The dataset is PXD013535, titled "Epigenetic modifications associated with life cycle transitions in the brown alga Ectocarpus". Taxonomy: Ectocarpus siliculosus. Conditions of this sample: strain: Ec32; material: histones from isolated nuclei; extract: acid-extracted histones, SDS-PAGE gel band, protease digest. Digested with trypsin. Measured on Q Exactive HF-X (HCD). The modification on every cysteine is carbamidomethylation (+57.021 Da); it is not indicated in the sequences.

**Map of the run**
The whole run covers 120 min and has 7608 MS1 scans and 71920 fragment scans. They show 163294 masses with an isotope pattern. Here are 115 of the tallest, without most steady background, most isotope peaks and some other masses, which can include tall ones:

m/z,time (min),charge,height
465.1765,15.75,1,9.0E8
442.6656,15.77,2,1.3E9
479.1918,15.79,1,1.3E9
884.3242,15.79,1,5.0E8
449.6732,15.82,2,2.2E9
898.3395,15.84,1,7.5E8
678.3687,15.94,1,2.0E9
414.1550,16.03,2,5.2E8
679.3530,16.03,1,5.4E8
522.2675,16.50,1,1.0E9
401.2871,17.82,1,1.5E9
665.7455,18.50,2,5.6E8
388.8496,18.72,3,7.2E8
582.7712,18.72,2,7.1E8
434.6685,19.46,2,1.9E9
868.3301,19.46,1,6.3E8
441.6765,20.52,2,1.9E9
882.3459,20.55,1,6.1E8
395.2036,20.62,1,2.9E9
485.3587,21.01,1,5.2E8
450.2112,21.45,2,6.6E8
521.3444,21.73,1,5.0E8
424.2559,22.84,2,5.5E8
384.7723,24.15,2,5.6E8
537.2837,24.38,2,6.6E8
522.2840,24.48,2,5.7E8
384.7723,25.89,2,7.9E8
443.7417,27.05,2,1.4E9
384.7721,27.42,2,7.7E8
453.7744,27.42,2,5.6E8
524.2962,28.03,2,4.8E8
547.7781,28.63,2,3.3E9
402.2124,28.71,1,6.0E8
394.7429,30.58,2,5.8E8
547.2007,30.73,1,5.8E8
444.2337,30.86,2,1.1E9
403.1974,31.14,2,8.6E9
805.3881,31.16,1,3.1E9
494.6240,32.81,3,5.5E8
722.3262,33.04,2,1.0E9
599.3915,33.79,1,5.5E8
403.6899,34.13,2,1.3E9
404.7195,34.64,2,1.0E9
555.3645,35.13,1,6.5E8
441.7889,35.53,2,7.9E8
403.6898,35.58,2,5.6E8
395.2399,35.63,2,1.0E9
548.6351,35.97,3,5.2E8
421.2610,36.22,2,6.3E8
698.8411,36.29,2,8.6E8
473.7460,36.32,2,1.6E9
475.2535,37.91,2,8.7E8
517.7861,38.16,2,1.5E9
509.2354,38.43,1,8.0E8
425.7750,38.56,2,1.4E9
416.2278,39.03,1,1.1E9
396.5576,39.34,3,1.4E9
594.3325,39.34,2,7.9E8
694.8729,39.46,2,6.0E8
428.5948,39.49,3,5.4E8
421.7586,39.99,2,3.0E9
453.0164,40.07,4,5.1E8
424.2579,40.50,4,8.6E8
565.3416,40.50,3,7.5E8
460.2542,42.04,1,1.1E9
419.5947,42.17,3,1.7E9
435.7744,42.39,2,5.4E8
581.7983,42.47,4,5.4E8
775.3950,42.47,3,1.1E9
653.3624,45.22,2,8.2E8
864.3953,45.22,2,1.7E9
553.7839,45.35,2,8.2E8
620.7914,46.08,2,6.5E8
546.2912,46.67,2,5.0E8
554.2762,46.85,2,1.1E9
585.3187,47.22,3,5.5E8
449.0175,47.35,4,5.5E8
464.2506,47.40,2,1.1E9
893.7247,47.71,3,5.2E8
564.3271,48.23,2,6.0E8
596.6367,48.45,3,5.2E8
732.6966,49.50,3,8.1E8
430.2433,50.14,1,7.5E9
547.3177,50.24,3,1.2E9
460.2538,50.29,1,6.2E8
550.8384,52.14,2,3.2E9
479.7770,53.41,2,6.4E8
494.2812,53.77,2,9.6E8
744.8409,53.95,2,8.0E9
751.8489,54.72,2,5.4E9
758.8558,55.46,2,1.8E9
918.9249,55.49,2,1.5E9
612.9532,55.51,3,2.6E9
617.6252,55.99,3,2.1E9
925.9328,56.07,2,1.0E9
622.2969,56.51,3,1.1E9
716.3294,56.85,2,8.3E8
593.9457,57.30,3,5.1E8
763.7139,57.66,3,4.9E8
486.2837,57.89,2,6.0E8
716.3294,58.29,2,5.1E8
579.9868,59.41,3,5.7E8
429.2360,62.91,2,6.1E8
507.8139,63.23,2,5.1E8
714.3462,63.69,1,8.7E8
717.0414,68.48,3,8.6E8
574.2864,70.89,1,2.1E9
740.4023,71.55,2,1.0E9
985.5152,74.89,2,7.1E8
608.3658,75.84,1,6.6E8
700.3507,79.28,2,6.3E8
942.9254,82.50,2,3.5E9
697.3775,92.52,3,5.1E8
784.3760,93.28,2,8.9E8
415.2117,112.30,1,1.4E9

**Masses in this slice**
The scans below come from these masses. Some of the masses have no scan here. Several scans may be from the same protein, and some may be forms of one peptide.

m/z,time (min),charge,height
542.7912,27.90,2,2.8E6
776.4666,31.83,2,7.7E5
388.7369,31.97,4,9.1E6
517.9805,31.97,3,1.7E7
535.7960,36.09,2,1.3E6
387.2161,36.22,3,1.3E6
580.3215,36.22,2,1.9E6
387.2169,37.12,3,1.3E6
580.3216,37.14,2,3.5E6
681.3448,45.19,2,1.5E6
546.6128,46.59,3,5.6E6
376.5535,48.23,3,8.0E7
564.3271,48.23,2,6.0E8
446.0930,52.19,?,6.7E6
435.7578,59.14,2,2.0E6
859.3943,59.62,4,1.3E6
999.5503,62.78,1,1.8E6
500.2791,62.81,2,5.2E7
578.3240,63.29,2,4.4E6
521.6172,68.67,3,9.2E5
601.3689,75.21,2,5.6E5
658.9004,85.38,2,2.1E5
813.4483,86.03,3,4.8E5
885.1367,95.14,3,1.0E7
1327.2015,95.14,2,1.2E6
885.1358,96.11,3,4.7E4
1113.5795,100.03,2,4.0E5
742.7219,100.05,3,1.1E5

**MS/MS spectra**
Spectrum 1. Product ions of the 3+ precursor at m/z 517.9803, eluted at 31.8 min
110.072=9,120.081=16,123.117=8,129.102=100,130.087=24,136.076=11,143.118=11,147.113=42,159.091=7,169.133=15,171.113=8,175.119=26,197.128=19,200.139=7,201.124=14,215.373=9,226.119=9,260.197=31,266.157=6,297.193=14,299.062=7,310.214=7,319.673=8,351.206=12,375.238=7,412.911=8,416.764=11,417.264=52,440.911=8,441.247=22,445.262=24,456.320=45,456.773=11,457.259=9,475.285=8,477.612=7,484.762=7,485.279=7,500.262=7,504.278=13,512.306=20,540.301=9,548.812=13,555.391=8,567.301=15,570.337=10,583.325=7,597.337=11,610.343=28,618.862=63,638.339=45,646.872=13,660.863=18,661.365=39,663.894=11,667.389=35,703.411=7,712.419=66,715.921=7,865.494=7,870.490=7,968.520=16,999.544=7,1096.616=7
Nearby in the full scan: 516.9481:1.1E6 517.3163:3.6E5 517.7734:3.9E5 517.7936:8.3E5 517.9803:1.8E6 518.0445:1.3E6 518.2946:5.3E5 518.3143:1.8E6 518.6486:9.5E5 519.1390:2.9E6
Leading candidate: KPAKKEEWVPVLK
ID confidence: 0.99
Runners-up: none
Ion assignments: 129.10 [y1-H2O+], 130.09 [y1-NH3+], 147.11 [y1+], 159.09 [Imm-W], 260.20 [y2+], 297.19 [b3+], 310.21 [internal PVL], 456.32 [y4+], 475.29 [y12+++], 512.31 [precursor-NH3+++], 540.30 [b9-NH3++], 548.81 [b9++], 555.39 [y5+], 597.34 [b10++], 646.87 [b11++], 663.89 [y11++], 703.41 [b12++], 712.42 [y12++], 999.54 [y8+], 1096.62 [b9+]

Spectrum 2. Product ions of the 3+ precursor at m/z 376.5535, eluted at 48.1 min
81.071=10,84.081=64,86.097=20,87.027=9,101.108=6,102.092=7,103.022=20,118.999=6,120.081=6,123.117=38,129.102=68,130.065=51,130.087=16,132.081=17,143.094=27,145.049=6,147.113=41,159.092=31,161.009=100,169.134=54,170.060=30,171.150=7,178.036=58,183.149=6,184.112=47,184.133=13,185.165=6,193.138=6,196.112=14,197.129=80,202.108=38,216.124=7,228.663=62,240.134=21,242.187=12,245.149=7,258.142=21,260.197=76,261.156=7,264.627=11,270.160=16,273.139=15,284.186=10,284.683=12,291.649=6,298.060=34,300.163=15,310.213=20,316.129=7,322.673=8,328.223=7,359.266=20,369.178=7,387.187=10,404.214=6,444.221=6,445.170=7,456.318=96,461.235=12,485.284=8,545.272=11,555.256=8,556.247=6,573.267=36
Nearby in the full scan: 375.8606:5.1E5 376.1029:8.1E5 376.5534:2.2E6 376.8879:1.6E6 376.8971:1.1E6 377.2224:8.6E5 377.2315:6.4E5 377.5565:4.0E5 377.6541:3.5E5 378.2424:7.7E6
Against scan 1, the neutral mass is about 424.28 Da lighter. The peaks in common include that scan's y1+, y2+ and y4+.
Leading candidate: KEEWVPVLK
ID confidence: 0.99
Runners-up: none
Ion assignments: 84.08 [Imm-K-NH3], 86.10 [Imm-L/I], 101.11 [a1+], 129.10 [y1-H2O+], 130.09 [y1-NH3+], 147.11 [y1+], 159.09 [Imm-W], 228.66 [y4++], 240.13 [b2-H2O+], 242.19 [y2-H2O+], 258.14 [b2+], 260.20 [y2+], 310.21 [internal PVL], 359.27 [y3+], 369.18 [b3-H2O+], 387.19 [b3+], 445.17 [internal EEW], 456.32 [y4+], 545.27 [a4+], 555.26 [b4-H2O+], 573.27 [b4+]

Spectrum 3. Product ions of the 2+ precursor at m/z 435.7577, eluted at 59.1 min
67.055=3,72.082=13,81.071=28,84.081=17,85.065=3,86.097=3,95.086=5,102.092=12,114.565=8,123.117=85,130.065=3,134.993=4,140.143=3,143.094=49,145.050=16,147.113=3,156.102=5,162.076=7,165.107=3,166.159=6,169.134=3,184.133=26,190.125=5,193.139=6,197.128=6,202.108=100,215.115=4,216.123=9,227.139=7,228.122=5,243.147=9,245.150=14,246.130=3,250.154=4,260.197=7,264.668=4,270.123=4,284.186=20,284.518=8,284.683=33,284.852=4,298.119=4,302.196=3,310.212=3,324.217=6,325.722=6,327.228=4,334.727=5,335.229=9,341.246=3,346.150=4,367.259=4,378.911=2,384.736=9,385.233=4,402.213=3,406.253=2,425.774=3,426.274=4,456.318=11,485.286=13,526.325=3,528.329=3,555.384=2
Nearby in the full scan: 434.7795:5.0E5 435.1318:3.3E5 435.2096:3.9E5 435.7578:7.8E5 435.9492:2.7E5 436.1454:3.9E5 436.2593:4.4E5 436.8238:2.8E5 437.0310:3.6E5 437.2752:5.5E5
Relative to scan 2, this peptide measures about 257.14 Da lighter. Shared peaks include scan 2's y1+, y2+ and y4+.
Leading candidate: EWVPVLK
ID confidence: 0.50
Runners-up: something unlisted [0.50]
Ion assignments: 72.08 [Imm-V], 84.08 [Imm-K-NH3], 86.10 [Imm-L/I], 147.11 [y1+], 260.20 [y2+], 298.12 [b2-H2O+], 456.32 [y4+], 555.38 [y5+]

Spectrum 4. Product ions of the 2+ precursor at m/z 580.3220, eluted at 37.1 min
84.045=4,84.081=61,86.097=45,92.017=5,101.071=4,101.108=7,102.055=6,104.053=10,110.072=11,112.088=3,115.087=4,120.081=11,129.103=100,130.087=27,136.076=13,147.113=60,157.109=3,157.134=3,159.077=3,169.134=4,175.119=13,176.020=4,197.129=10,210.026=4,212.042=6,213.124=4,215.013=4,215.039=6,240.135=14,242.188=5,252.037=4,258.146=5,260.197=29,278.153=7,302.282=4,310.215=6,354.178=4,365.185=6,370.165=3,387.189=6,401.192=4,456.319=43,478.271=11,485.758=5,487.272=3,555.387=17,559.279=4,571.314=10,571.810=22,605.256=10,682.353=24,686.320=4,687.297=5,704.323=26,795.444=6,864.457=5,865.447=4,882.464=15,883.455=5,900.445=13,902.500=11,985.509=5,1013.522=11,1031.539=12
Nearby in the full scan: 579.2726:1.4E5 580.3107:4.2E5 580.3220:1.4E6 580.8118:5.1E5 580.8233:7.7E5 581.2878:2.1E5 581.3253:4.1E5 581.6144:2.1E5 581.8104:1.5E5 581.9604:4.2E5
Relative to scan 2, this peptide measures about 31.99 Da heavier. The peaks in common include scan 2's b2+, b3+, y1+, y2+ and y4+. Shifted by that mass: scan 2's b4+ to 605.26.
Leading candidate: KEEW[Dioxidation]VPVLK
ID confidence: 0.90
Runners-up: none
Ion assignments: 84.05 [Imm-E-H2O], 84.08 [Imm-K-NH3], 86.10 [Imm-L/I], 101.11 [a1+], 102.06 [Imm-E], 129.10 [y1-H2O+], 130.09 [y1-NH3+], 147.11 [y1+], 169.13 [internal VP-CO], 197.13 [internal VP], 240.14 [b2-H2O+], 242.19 [y2-H2O+], 258.15 [b2+], 260.20 [y2+], 310.22 [internal PVL], 370.17 [b3-NH3+], 387.19 [b3+], 401.19 [b6++], 456.32 [y4+], 555.39 [y5+], 571.31 [precursor-H2O++], 571.81 [precursor-NH3++], 605.26 [b4+], 686.32 [b5-H2O+], 687.30 [b5-NH3+], 704.32 [b5+], 900.45 [b7+], 902.50 [y7+], 1013.52 [b8+], 1031.54 [y8+]

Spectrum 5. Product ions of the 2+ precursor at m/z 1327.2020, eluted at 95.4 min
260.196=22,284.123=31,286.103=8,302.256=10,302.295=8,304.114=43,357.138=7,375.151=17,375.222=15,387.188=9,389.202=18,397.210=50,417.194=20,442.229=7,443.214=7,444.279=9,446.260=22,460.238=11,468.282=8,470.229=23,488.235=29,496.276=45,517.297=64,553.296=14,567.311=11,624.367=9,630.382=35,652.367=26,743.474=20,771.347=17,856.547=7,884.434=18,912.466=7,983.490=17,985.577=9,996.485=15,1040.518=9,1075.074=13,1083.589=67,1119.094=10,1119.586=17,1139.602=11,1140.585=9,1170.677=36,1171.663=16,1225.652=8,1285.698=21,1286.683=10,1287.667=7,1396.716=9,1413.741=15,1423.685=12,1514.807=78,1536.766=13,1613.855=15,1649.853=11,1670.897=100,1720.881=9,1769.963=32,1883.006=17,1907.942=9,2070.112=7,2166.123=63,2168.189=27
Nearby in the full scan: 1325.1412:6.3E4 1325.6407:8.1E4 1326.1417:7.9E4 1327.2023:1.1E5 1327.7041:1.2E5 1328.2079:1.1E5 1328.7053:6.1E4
Leading candidate: TSDIAPGELVGVTQDGQELLIAADLK
ID confidence: 0.99
Runners-up: none
Ion assignments: 260.20 [y2+], 284.12 [internal PGE], 286.10 [b3-H2O+], 304.11 [b3+], 375.22 [y3+], 387.19 [internal SDIA], 389.20 [a4+], 397.21 [internal DIAP], 417.19 [b4+], 446.26 [y4+], 460.24 [a5+], 470.23 [b5-H2O+], 488.24 [b5+], 496.28 [internal PGELV], 517.30 [y5+], 553.30 [internal PGELVG], 630.38 [y6+], 743.47 [y7+], 771.35 [b8+], 856.55 [y8+], 884.43 [b9+], 983.49 [b10+], 985.58 [y9+], 1040.52 [b11+], 1075.07 [y21-NH3++], 1083.59 [y21++], 1119.09 [y22++], 1119.59 [y22++ iso1], 1139.60 [b12+], 1170.68 [y11+], 1285.70 [y12+], 1396.72 [y13-NH3+], 1413.74 [y13+], 1514.81 [y14+], 1613.86 [y15+], 1670.90 [y16+], 1769.96 [y17+], 2166.12 [y21+]

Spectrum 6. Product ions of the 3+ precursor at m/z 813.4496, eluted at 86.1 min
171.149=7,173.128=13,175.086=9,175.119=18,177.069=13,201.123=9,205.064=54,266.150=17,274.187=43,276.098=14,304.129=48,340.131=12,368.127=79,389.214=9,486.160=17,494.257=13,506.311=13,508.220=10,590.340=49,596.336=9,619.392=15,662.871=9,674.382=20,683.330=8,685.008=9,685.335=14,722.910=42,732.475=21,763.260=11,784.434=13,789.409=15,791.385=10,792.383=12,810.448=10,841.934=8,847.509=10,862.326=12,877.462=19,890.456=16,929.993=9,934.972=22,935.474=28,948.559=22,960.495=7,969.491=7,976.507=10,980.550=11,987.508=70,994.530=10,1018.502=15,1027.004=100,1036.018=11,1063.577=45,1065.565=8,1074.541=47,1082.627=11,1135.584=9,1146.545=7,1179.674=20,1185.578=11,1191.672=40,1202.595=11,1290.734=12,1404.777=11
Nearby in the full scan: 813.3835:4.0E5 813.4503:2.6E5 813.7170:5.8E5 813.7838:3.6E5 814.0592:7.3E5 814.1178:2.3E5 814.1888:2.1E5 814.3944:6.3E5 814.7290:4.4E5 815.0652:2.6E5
Leading candidate: AALNPSEPLTPPAPPANLEGLLQK
ID confidence: 0.60
Runners-up: something unlisted [0.40]
Ion assignments: 590.34 [y11++], 674.38 [y13++], 683.33 [b7+], 722.91 [y14++], 976.51 [b10-H2O+], 994.53 [b10+], 1074.54 [b11-NH3+], 1082.63 [y10+], 1179.67 [y11+]

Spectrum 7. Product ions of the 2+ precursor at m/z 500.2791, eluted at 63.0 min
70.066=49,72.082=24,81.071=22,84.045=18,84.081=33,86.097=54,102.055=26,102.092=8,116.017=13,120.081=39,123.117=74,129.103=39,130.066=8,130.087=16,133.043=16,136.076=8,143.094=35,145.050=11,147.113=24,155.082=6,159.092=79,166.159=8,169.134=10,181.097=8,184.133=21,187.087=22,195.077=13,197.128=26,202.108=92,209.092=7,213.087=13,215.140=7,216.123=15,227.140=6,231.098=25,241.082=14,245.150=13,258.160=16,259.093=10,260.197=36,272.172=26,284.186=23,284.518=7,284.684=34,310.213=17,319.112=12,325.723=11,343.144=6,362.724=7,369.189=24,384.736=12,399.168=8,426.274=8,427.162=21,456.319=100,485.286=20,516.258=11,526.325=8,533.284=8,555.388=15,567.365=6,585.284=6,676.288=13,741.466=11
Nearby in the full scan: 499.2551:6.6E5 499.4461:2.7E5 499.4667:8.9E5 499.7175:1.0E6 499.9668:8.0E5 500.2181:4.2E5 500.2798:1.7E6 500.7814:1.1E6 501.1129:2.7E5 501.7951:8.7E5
Relative to scan 2, the neutral mass is about 128.10 Da lighter. Recurring here: scan 2's y1+, y2+ and y4+. Shifted by that mass: scan 2's b3+ to 259.09 (b2+ here).
Leading candidate: EEWVPVLK
ID confidence: 0.99
Runners-up: none
Ion assignments: 70.07 [Imm-P], 72.08 [Imm-V], 84.05 [Imm-E-H2O], 84.08 [Imm-K-NH3], 86.10 [Imm-L/I], 102.06 [a1+], 129.10 [y1-H2O+], 130.09 [y1-NH3+], 147.11 [y1+], 159.09 [Imm-W], 231.10 [a2+], 241.08 [b2-H2O+], 259.09 [b2+], 260.20 [y2+], 310.21 [internal PVL], 362.72 [y6-NH3++], 427.16 [b3-H2O+], 456.32 [y4+], 555.39 [y5+], 741.47 [y6+]

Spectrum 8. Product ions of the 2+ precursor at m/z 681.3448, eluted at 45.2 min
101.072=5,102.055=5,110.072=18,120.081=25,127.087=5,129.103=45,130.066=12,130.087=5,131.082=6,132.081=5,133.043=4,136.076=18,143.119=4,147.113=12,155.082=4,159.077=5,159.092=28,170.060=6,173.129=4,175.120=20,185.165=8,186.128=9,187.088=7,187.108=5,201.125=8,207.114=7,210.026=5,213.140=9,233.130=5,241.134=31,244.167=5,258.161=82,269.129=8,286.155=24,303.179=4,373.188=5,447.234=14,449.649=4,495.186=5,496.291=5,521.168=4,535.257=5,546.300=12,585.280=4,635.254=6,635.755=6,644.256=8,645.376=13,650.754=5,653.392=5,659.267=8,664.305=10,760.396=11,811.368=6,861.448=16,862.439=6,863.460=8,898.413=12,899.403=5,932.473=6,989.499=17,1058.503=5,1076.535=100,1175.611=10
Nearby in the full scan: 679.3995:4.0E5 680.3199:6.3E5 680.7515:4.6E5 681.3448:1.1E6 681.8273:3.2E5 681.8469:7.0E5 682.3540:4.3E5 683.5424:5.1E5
Leading candidate: WVSGATDVVGSQR
ID confidence: 0.99
Runners-up: none
Ion assignments: 101.07 [Imm-Q], 159.09 [Imm-W], 175.12 [y1+], 187.11 [internal VS], 258.16 [a2+], 286.16 [b2+], 303.18 [y2+], 373.19 [b3+], 447.23 [y4+], 546.30 [y5+], 645.38 [y6+], 760.40 [y7+], 861.45 [y8+], 932.47 [y9+], 989.50 [y10+], 1076.54 [y11+], 1175.61 [y12+]

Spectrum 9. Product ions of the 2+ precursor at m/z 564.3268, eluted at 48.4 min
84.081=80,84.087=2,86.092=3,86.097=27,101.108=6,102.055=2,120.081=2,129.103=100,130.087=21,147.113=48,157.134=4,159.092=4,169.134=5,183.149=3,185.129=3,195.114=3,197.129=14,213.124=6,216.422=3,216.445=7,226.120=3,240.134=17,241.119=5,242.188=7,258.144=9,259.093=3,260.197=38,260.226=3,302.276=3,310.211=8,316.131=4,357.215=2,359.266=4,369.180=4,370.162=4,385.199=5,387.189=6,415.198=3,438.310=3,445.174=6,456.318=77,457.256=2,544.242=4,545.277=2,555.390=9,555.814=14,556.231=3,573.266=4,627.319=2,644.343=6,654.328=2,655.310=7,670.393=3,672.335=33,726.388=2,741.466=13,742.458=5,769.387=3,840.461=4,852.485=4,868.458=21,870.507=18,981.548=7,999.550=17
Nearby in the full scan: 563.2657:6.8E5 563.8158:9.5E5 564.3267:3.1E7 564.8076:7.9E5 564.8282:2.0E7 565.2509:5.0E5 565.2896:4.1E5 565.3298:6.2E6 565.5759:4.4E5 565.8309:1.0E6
Same neutral mass as scan 2, in a different charge state and at about the same time. Shared peaks include scan 2's b2+, b3+, b4+, y1+, y2+, y3+ and y4+.
Leading candidate: KEEWVPVLK
ID confidence: 0.99
Runners-up: none
Ion assignments: 84.08 [Imm-K-NH3], 86.10 [Imm-L/I], 101.11 [a1+], 102.06 [Imm-E], 129.10 [y1-H2O+], 130.09 [y1-NH3+], 147.11 [y1+], 159.09 [Imm-W], 169.13 [internal VP-CO], 197.13 [internal VP], 240.13 [b2-H2O+], 241.12 [b2-NH3+], 242.19 [y2-H2O+], 258.14 [b2+], 259.09 [internal EE], 260.20 [y2+], 310.21 [internal PVL], 316.13 [internal EW], 359.27 [y3+], 369.18 [b3-H2O+], 370.16 [b3-NH3+], 385.20 [b6++], 387.19 [b3+], 415.20 [internal EWV], 438.31 [y4-H2O+], 445.17 [internal EEW], 456.32 [y4+], 544.24 [internal EEWV], 555.39 [y5+], 555.81 [precursor-NH3++], 573.27 [b4+], 644.34 [a5+], 654.33 [b5-H2O+], 655.31 [b5-NH3+], 672.34 [b5+], 741.47 [y6+], 769.39 [b6+], 840.46 [a7+], 868.46 [b7+], 870.51 [y7+], 981.55 [b8+], 999.55 [y8+]

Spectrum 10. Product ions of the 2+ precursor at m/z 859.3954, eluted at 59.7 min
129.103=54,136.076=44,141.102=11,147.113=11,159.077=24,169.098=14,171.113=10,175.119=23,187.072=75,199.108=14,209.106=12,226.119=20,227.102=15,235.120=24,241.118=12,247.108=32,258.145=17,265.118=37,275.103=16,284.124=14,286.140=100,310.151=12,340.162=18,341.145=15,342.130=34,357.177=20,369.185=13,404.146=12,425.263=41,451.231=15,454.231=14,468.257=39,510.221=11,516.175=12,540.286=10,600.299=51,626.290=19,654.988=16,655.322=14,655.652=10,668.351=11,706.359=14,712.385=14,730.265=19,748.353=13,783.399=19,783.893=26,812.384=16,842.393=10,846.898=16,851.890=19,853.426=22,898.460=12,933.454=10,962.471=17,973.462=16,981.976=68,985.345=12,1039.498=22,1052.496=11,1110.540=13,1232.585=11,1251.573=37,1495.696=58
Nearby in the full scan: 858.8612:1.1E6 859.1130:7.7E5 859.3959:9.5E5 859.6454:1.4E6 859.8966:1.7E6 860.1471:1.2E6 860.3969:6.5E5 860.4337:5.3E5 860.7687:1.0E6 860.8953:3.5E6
Leading candidate: not identified

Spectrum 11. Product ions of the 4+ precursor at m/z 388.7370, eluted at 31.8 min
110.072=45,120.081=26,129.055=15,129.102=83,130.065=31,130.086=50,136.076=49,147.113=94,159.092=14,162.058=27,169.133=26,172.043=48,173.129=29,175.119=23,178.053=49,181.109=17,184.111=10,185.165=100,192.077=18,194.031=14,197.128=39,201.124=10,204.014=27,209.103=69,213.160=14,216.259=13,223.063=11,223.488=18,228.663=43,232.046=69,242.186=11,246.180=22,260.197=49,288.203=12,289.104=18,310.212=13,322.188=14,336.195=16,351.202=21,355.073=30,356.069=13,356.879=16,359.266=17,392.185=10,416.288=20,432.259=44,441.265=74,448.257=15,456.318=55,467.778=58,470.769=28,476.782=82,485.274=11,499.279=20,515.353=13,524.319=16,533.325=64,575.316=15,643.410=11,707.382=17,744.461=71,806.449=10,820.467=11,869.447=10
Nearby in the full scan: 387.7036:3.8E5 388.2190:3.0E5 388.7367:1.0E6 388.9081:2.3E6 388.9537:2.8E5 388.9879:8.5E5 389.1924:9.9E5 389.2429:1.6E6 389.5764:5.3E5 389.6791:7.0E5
Same neutral mass as scan 1, at another charge and at about the same time. Shared peaks include that scan's y1+, y2+ and y4+.
Leading candidate: KPAKKEEWVPVLK
ID confidence: 0.90
Runners-up: none
Ion assignments: 129.10 [y1-H2O+], 130.09 [y1-NH3+], 147.11 [y1+], 159.09 [Imm-W], 228.66 [y4++], 242.19 [y2-H2O+], 260.20 [y2+], 359.27 [y3+], 456.32 [y4+], 499.28 [b8++]
Probably mixed in: VIAHTQVGLVK, charge 3, m/z 388.91; its peaks: 213.16 [b2+], 246.18 [y2+], 416.29 [y4+], 515.35 [y5+], 643.41 [y6+], 744.46 [y7+], 806.45 [b8+]

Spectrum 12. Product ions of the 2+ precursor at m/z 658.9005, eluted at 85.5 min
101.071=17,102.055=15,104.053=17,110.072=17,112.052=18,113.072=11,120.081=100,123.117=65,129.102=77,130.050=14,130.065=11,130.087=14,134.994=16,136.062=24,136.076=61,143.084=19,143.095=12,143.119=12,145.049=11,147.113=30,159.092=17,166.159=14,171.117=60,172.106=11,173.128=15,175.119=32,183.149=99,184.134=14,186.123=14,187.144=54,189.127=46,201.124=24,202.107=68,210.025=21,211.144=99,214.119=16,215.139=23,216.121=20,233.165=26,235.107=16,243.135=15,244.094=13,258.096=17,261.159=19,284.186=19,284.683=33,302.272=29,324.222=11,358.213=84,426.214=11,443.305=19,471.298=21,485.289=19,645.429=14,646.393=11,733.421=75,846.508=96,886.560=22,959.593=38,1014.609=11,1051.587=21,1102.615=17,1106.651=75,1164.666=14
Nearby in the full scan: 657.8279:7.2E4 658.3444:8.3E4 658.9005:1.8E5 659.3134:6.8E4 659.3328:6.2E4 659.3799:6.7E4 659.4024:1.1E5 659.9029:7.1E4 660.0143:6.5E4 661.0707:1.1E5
Leading candidate: PLFILSTVALSR
ID confidence: 0.99
Runners-up: none
Ion assignments: 120.08 [Imm-F], 175.12 [y1+], 183.15 [a2+], 211.14 [b2+], 358.21 [b3+], 443.31 [a4+], 471.30 [b4+], 646.39 [y6+], 733.42 [y7+], 846.51 [y8+], 959.59 [y9+], 1106.65 [y10+]

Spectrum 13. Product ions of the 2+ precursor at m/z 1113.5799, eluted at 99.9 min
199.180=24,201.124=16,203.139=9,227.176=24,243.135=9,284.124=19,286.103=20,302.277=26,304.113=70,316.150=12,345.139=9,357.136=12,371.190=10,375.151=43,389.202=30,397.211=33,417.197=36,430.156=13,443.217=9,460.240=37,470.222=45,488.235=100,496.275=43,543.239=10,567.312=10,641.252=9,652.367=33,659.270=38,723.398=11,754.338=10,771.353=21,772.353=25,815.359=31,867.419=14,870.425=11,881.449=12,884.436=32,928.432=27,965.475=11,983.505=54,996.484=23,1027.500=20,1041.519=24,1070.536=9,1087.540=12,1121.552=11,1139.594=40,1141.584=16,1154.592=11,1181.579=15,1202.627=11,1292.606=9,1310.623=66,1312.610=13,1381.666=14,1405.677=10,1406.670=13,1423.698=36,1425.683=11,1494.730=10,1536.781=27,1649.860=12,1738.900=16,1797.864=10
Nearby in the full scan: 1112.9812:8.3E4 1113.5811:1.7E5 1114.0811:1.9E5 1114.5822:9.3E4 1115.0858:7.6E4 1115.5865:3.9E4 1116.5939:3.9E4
Relative to scan 5, the neutral mass is about 427.24 Da lighter. Recurring here: that scan's b3+, b4+, b5+, b8+, b9+, b10+ and b12+. Shifted by that mass: scan 5's y6+ to 203.14 (y2+ here).
Leading candidate: TSDIAPGELVGVTQDGQELLIA
ID confidence: 0.90
Runners-up: none
Ion assignments: 203.14 [y2+], 284.12 [internal PGE], 286.10 [b3-H2O+], 304.11 [b3+], 316.15 [internal SDI], 345.14 [internal TQD], 371.19 [internal QEL], 389.20 [a4+], 397.21 [internal DIAP], 417.20 [b4+], 430.16 [internal DGQE], 460.24 [a5+], 470.22 [b5-H2O+], 488.24 [b5+], 496.28 [internal PGELV], 771.35 [b8+], 884.44 [b9+], 983.51 [b10+], 1070.54 [y10-NH3+], 1139.59 [b12+], 1797.86 [b18+]

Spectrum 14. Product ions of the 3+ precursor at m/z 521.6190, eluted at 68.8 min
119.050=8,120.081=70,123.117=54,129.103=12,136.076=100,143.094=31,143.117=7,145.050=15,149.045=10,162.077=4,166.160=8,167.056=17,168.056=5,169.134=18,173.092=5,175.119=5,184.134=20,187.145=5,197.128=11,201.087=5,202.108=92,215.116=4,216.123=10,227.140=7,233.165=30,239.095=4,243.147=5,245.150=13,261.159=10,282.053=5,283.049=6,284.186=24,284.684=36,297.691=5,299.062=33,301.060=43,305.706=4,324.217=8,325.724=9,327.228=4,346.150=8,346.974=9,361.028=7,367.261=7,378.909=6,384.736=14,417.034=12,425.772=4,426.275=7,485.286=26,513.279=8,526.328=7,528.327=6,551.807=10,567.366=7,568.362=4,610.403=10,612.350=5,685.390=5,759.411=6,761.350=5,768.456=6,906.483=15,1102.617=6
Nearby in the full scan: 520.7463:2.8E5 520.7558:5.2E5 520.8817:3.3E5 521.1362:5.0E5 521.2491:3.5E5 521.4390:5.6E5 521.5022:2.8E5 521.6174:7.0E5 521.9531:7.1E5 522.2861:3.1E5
Leading candidate: FLAEPVFFVHATGK
ID confidence: 0.90
Runners-up: none
Ion assignments: 120.08 [Imm-F], 129.10 [y1-H2O+], 233.17 [a2+], 243.15 [b2-H2O+], 261.16 [b2+], 513.28 [y5+], 551.81 [y10++], 612.35 [y6+], 759.41 [y7+], 906.48 [y8+], 1102.62 [y10+]

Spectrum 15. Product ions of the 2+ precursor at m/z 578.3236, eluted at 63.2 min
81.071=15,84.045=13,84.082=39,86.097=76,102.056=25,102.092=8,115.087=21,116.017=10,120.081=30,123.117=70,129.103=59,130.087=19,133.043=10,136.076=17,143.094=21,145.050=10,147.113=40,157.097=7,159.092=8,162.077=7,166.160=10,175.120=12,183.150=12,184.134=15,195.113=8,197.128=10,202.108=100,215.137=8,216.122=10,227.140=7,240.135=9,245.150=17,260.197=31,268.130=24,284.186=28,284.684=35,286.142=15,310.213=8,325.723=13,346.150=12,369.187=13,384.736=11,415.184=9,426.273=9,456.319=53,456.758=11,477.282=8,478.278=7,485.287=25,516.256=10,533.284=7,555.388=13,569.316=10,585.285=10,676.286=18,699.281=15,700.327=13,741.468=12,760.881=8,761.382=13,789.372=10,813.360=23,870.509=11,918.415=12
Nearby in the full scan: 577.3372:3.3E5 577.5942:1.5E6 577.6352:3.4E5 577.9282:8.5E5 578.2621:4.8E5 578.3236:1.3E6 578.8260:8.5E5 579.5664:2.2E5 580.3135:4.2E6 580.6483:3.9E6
Compared with scan 9, this peptide measures about 27.99 Da heavier. Shared peaks include scan 9's y1+, y2+, y4+, y5+, y6+ and y7+. Moved by the same mass: scan 9's b2+ to 286.14, b3+ to 415.18, b5+ to 700.33.
Leading candidate: [Formyl]-KEEWVPVLK
ID confidence: 0.85
Runners-up: something unlisted [0.15]
Ion assignments: 84.05 [Imm-E-H2O], 84.08 [Imm-K-NH3], 86.10 [Imm-L/I], 102.06 [Imm-E], 129.10 [a1+], 130.09 [y1-NH3+], 147.11 [y1+], 157.10 [b1+], 159.09 [Imm-W], 260.20 [y2+], 268.13 [b2-H2O+], 286.14 [b2+], 310.21 [internal PVL], 415.18 [b3+], 456.32 [y4+], 555.39 [y5+], 569.32 [precursor-H2O++], 700.33 [b5+], 741.47 [y6+], 870.51 [y7+]

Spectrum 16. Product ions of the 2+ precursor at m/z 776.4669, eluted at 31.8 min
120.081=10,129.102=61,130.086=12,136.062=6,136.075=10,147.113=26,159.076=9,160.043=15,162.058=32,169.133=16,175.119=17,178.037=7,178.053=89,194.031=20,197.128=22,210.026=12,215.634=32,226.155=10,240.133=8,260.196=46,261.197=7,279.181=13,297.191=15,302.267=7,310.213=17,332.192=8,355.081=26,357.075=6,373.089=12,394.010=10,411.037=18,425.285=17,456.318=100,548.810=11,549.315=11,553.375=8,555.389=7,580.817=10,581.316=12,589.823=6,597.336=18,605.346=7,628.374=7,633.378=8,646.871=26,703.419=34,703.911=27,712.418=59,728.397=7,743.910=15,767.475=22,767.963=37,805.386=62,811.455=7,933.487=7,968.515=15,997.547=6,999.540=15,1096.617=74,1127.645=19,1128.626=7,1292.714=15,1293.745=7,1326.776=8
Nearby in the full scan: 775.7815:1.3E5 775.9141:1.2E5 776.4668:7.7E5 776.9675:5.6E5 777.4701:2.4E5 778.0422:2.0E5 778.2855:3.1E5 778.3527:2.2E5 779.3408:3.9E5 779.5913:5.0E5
The same neutral mass as scan 1, at another charge and at about the same time. Recurring here: that scan's b11++, b12++, y1+, y2+, y4+, y5+, y8+ and y12++.
Leading candidate: KPAKKEEWVPVLK
ID confidence: 0.99
Runners-up: none
Ion assignments: 129.10 [y1-H2O+], 130.09 [y1-NH3+], 147.11 [y1+], 169.13 [internal VP-CO], 197.13 [internal VP], 226.16 [b2+], 260.20 [y2+], 279.18 [b3-H2O+], 297.19 [b3+], 310.21 [internal PVL], 425.29 [b4+], 456.32 [y4+], 548.81 [b9++], 549.32 [b9++ iso1], 553.38 [b5+], 555.39 [y5+], 597.34 [b10++], 628.37 [y10++], 646.87 [b11++], 703.42 [b12++], 703.91 [y12-NH3++], 712.42 [y12++], 811.46 [b7+], 997.55 [b8+], 999.54 [y8+], 1096.62 [b9+], 1127.65 [y9+], 1326.78 [y11+]

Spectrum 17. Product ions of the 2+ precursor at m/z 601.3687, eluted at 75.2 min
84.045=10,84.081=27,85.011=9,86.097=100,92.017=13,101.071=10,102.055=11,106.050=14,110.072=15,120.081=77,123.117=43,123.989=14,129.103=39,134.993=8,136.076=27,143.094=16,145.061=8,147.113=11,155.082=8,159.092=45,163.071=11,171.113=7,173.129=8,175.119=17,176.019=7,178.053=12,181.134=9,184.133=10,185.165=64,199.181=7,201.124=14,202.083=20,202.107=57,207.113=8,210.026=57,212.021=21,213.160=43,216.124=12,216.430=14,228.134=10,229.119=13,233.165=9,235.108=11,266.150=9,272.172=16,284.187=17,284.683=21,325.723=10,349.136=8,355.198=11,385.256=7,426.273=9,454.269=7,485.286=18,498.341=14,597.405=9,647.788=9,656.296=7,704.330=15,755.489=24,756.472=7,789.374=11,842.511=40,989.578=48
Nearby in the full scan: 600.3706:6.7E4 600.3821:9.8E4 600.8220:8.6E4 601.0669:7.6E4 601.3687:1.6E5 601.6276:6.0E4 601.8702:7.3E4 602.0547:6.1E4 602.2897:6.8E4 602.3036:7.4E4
Leading candidate: VLFSGTVLLPR
ID confidence: 0.99
Runners-up: none
Ion assignments: 86.10 [Imm-L/I], 120.08 [Imm-F], 175.12 [y1+], 185.17 [a2+], 213.16 [b2+], 272.17 [y2+], 385.26 [y3+], 498.34 [y4+], 597.41 [y5+], 842.51 [y8+], 989.58 [y9+]

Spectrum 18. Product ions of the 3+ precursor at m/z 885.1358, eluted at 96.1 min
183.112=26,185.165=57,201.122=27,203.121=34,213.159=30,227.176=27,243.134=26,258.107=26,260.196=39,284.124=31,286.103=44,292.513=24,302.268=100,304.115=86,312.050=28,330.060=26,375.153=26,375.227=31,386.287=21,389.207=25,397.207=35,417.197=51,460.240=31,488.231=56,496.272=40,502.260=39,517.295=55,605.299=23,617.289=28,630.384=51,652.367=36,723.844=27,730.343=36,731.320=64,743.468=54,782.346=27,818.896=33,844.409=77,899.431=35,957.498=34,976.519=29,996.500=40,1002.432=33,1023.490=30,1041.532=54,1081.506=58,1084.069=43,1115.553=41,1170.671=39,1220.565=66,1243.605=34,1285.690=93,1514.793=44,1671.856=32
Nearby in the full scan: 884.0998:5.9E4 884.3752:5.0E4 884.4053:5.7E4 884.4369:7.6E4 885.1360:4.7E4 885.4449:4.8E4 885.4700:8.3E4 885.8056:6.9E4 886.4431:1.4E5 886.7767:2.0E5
Same neutral mass as scan 5, at another charge. The peaks in common include that scan's y2+, y3+, y5+, y6+, y7+, y11+, y12+ and y14+.
Leading candidate: TSDIAPGELVGVTQDGQELLIAADLK
ID confidence: 0.90
Runners-up: none
Ion assignments: 258.11 [internal AAD], 260.20 [y2+], 284.12 [internal PGE], 286.10 [b3-H2O+], 304.12 [b3+], 375.23 [y3+], 397.21 [internal DIAP], 417.20 [b4+], 460.24 [a5+], 488.23 [b5+], 496.27 [internal PGELV], 517.30 [y5+], 630.38 [y6+], 743.47 [y7+], 1170.67 [y11+], 1285.69 [y12+], 1514.79 [y14+]

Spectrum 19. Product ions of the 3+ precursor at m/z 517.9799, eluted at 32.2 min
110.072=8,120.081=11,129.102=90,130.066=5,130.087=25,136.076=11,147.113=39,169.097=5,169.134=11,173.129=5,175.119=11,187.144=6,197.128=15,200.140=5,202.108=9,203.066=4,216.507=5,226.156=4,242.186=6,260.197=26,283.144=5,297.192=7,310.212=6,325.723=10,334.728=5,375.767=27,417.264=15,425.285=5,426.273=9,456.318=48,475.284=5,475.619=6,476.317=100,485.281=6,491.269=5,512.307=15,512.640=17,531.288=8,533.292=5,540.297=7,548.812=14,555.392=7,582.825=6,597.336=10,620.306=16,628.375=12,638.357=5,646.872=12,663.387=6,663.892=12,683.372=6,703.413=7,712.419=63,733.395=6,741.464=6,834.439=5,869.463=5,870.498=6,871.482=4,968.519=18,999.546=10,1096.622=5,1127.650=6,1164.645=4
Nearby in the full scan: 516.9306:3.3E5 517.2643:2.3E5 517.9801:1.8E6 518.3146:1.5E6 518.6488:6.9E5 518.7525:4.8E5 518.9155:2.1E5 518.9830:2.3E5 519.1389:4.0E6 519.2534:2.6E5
Same neutral mass as scan 11, at another charge and at about the same time. The peaks in common include scan 11's y1+, y2+ and y4+.
Leading candidate: KPAKKEEWVPVLK
ID confidence: 0.99
Runners-up: none
Ion assignments: 129.10 [y1-H2O+], 130.09 [y1-NH3+], 147.11 [y1+], 169.10 [internal PA], 169.13 [internal VP-CO], 197.13 [internal VP], 200.14 [internal AK], 226.16 [b2+], 242.19 [y2-H2O+], 260.20 [y2+], 297.19 [b3+], 310.21 [internal PVL], 425.29 [b4+], 456.32 [y4+], 475.28 [y12+++], 475.62 [y12+++ iso1], 491.27 [y8-H2O++], 512.31 [precursor-NH3+++], 512.64 [precursor-NH3+++ iso1], 540.30 [b9-NH3++], 548.81 [b9++], 555.39 [y5+], 597.34 [b10++], 628.38 [y10++], 638.36 [b11-NH3++], 646.87 [b11++], 663.89 [y11++], 683.37 [internal PAKKEE], 703.41 [b12++], 712.42 [y12++], 741.46 [y6+], 999.55 [y8+], 1096.62 [b9+], 1127.65 [y9+]

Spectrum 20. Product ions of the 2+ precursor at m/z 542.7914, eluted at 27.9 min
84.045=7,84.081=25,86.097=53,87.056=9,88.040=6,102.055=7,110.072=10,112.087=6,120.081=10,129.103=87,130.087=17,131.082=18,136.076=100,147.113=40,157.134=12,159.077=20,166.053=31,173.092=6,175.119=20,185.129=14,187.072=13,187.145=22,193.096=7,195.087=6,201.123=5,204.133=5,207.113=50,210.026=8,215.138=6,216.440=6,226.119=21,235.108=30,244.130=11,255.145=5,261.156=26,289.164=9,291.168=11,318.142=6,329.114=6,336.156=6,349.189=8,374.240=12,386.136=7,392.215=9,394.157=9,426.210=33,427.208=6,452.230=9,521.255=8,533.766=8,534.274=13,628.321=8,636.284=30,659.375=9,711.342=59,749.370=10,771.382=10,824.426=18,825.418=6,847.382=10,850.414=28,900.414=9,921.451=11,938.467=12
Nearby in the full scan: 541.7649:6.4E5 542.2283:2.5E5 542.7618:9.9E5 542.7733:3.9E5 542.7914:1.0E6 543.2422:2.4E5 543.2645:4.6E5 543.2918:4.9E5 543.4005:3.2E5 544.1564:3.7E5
Leading candidate: unknown

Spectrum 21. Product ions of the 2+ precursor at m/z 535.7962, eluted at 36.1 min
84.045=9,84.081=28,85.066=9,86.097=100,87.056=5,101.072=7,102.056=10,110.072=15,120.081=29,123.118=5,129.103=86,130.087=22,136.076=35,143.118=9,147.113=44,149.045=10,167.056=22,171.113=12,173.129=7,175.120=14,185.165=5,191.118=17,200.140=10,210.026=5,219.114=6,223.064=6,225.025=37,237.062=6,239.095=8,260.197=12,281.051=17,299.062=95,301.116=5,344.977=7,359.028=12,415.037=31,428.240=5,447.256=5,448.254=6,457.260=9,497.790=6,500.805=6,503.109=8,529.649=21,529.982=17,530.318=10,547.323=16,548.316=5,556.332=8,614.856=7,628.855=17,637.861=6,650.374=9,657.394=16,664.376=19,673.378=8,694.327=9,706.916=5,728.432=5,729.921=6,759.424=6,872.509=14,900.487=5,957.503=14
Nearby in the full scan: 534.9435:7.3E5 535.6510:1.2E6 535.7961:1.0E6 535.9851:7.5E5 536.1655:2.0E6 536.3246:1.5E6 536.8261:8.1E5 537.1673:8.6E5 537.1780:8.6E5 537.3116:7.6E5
Leading candidate: IGGDAPLTAAGK
ID confidence: 0.99
Runners-up: none
Ion assignments: 84.08 [Imm-K-NH3], 86.10 [Imm-L/I], 129.10 [y1-H2O+], 130.09 [y1-NH3+], 143.12 [a2+], 147.11 [y1+], 171.11 [b2+], 200.14 [a3+], 301.12 [internal GGDA], 447.26 [y5+], 657.39 [y7+], 728.43 [y8+], 900.49 [y10+], 957.50 [y11+]

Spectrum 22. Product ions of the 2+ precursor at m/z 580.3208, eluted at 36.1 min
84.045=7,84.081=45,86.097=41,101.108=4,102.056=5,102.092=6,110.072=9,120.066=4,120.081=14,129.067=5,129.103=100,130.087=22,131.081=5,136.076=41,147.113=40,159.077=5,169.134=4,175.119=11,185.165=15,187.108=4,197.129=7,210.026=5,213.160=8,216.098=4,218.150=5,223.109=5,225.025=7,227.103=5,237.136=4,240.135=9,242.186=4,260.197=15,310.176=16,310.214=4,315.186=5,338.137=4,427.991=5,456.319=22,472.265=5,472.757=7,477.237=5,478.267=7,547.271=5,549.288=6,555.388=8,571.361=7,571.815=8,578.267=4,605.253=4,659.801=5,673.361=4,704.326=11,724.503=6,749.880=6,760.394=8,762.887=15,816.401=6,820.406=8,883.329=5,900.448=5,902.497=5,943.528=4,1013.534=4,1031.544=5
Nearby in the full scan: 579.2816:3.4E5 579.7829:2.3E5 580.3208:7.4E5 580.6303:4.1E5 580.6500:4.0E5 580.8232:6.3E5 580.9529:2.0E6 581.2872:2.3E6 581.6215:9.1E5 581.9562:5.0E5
Same precursor as scan 4. Shared peaks include scan 4's b7+, b8+, y1+, y2+, y4+, y5+, y7+ and y8+.
Leading candidate: KEEW[Dioxidation]VPVLK
ID confidence: 0.90
Runners-up: none
Ion assignments: 84.05 [Imm-E-H2O], 84.08 [Imm-K-NH3], 86.10 [Imm-L/I], 101.11 [a1+], 102.06 [Imm-E], 129.10 [y1-H2O+], 130.09 [y1-NH3+], 147.11 [y1+], 240.14 [b2-H2O+], 242.19 [y2-H2O+], 260.20 [y2+], 310.21 [internal PVL], 456.32 [y4+], 555.39 [y5+], 571.82 [precursor-NH3++], 605.25 [b4+], 704.33 [b5+], 900.45 [b7+], 902.50 [y7+], 1013.53 [b8+], 1031.54 [y8+]

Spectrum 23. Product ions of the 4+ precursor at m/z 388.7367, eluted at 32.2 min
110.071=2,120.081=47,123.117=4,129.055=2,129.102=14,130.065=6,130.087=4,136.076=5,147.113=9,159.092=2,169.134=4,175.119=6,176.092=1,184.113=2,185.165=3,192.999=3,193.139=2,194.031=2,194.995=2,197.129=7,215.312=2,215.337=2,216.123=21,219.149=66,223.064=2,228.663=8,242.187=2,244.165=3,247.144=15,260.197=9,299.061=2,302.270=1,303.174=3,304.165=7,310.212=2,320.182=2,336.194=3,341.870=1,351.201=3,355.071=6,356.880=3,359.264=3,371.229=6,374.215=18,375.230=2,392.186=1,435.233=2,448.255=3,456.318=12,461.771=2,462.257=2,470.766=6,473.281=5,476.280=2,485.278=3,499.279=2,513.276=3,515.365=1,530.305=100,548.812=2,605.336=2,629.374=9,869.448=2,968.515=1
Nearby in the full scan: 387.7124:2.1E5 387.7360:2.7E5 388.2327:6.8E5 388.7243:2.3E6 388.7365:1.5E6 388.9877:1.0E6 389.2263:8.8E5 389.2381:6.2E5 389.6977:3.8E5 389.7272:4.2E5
The same neutral mass as scan 19, at another charge and at about the same time. The peaks in common include that scan's b9++, y1+, y2+ and y4+.
Leading candidate: KPAKKEEWVPVLK
ID confidence: 0.90
Runners-up: none
Ion assignments: 129.10 [y1-H2O+], 130.09 [y1-NH3+], 147.11 [y1+], 159.09 [Imm-W], 228.66 [y4++], 242.19 [y2-H2O+], 260.20 [y2+], 359.26 [y3+], 456.32 [y4+], 499.28 [b8++], 548.81 [b9++]

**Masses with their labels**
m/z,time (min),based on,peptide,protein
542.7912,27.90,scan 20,no label,-
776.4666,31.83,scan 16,KPAKKEEWVPVLK,Ferredoxin component (D8LQ48)
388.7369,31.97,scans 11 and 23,KPAKKEEWVPVLK,Ferredoxin component (D8LQ48)
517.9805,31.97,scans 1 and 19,KPAKKEEWVPVLK,Ferredoxin component (D8LQ48)
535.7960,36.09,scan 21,IGGDAPLTAAGK,AMP-activated protein kinase glycogen-binding domain-containing protein (D7G2J6)
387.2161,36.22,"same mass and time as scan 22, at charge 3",KEEW[Dioxidation]VPVLK,Ferredoxin component (D8LQ48)
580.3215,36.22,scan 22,KEEW[Dioxidation]VPVLK,Ferredoxin component (D8LQ48)
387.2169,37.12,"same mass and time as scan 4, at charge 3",KEEW[Dioxidation]VPVLK,Ferredoxin component (D8LQ48)
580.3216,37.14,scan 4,KEEW[Dioxidation]VPVLK,Ferredoxin component (D8LQ48)
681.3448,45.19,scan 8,WVSGATDVVGSQR,Uncharacterized protein (D7G1C8)
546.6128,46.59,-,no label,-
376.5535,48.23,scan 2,KEEWVPVLK,Ferredoxin component (D8LQ48)
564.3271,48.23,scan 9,KEEWVPVLK,Ferredoxin component (D8LQ48)
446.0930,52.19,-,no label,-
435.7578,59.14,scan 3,EWVPVLK (uncertain),"Ferredoxin component (D8LQ48), if the peptide is right"
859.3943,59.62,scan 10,no label,-
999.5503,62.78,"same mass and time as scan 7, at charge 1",EEWVPVLK,Ferredoxin component (D8LQ48)
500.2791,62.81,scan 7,EEWVPVLK,Ferredoxin component (D8LQ48)
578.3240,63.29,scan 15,[Formyl]-KEEWVPVLK,Ferredoxin component (D8LQ48)
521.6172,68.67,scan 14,FLAEPVFFVHATGK,Uncharacterized protein (D7G1C8)
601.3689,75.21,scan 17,VLFSGTVLLPR,AMP-activated protein kinase glycogen-binding domain-containing protein (D7G2J6)
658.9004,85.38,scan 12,PLFILSTVALSR,Uncharacterized protein (D7G1C8)
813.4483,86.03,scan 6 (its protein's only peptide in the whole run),AALNPSEPLTPPAPPANLEGLLQK (uncertain),"Tom70, if the peptide is right (rests on one peptide)"
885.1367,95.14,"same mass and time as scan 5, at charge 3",TSDIAPGELVGVTQDGQELLIAADLK,Ferredoxin component (D8LQ48)
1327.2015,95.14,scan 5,TSDIAPGELVGVTQDGQELLIAADLK,Ferredoxin component (D8LQ48)
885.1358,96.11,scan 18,TSDIAPGELVGVTQDGQELLIAADLK,Ferredoxin component (D8LQ48)
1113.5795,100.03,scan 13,TSDIAPGELVGVTQDGQELLIA,Ferredoxin component (D8LQ48)
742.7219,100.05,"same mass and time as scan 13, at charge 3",TSDIAPGELVGVTQDGQELLIA,Ferredoxin component (D8LQ48)

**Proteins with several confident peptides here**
- Scans 1, 2, 4, 5, 7, 9, 11, 13, 15, 16, 18, 19, 22 and 23: 5 peptides of Ferredoxin component (Esi_0059_0038, D8LQ48). These scans cover residues 43-81 of its 194 residues. Scan 3 may belong here too.
- Scans 8, 12 and 14: 3 peptides of Uncharacterized protein (Esi_0447_0004, D7G1C8). These scans cover residues 403-415 and 538-563 of its 609 residues.
- Scans 17 and 21: 2 peptides of AMP-activated protein kinase glycogen-binding domain-containing protein (Esi_0048_0004, D7G2J6). These scans cover residues 61-71 and 408-419 of its 545 residues.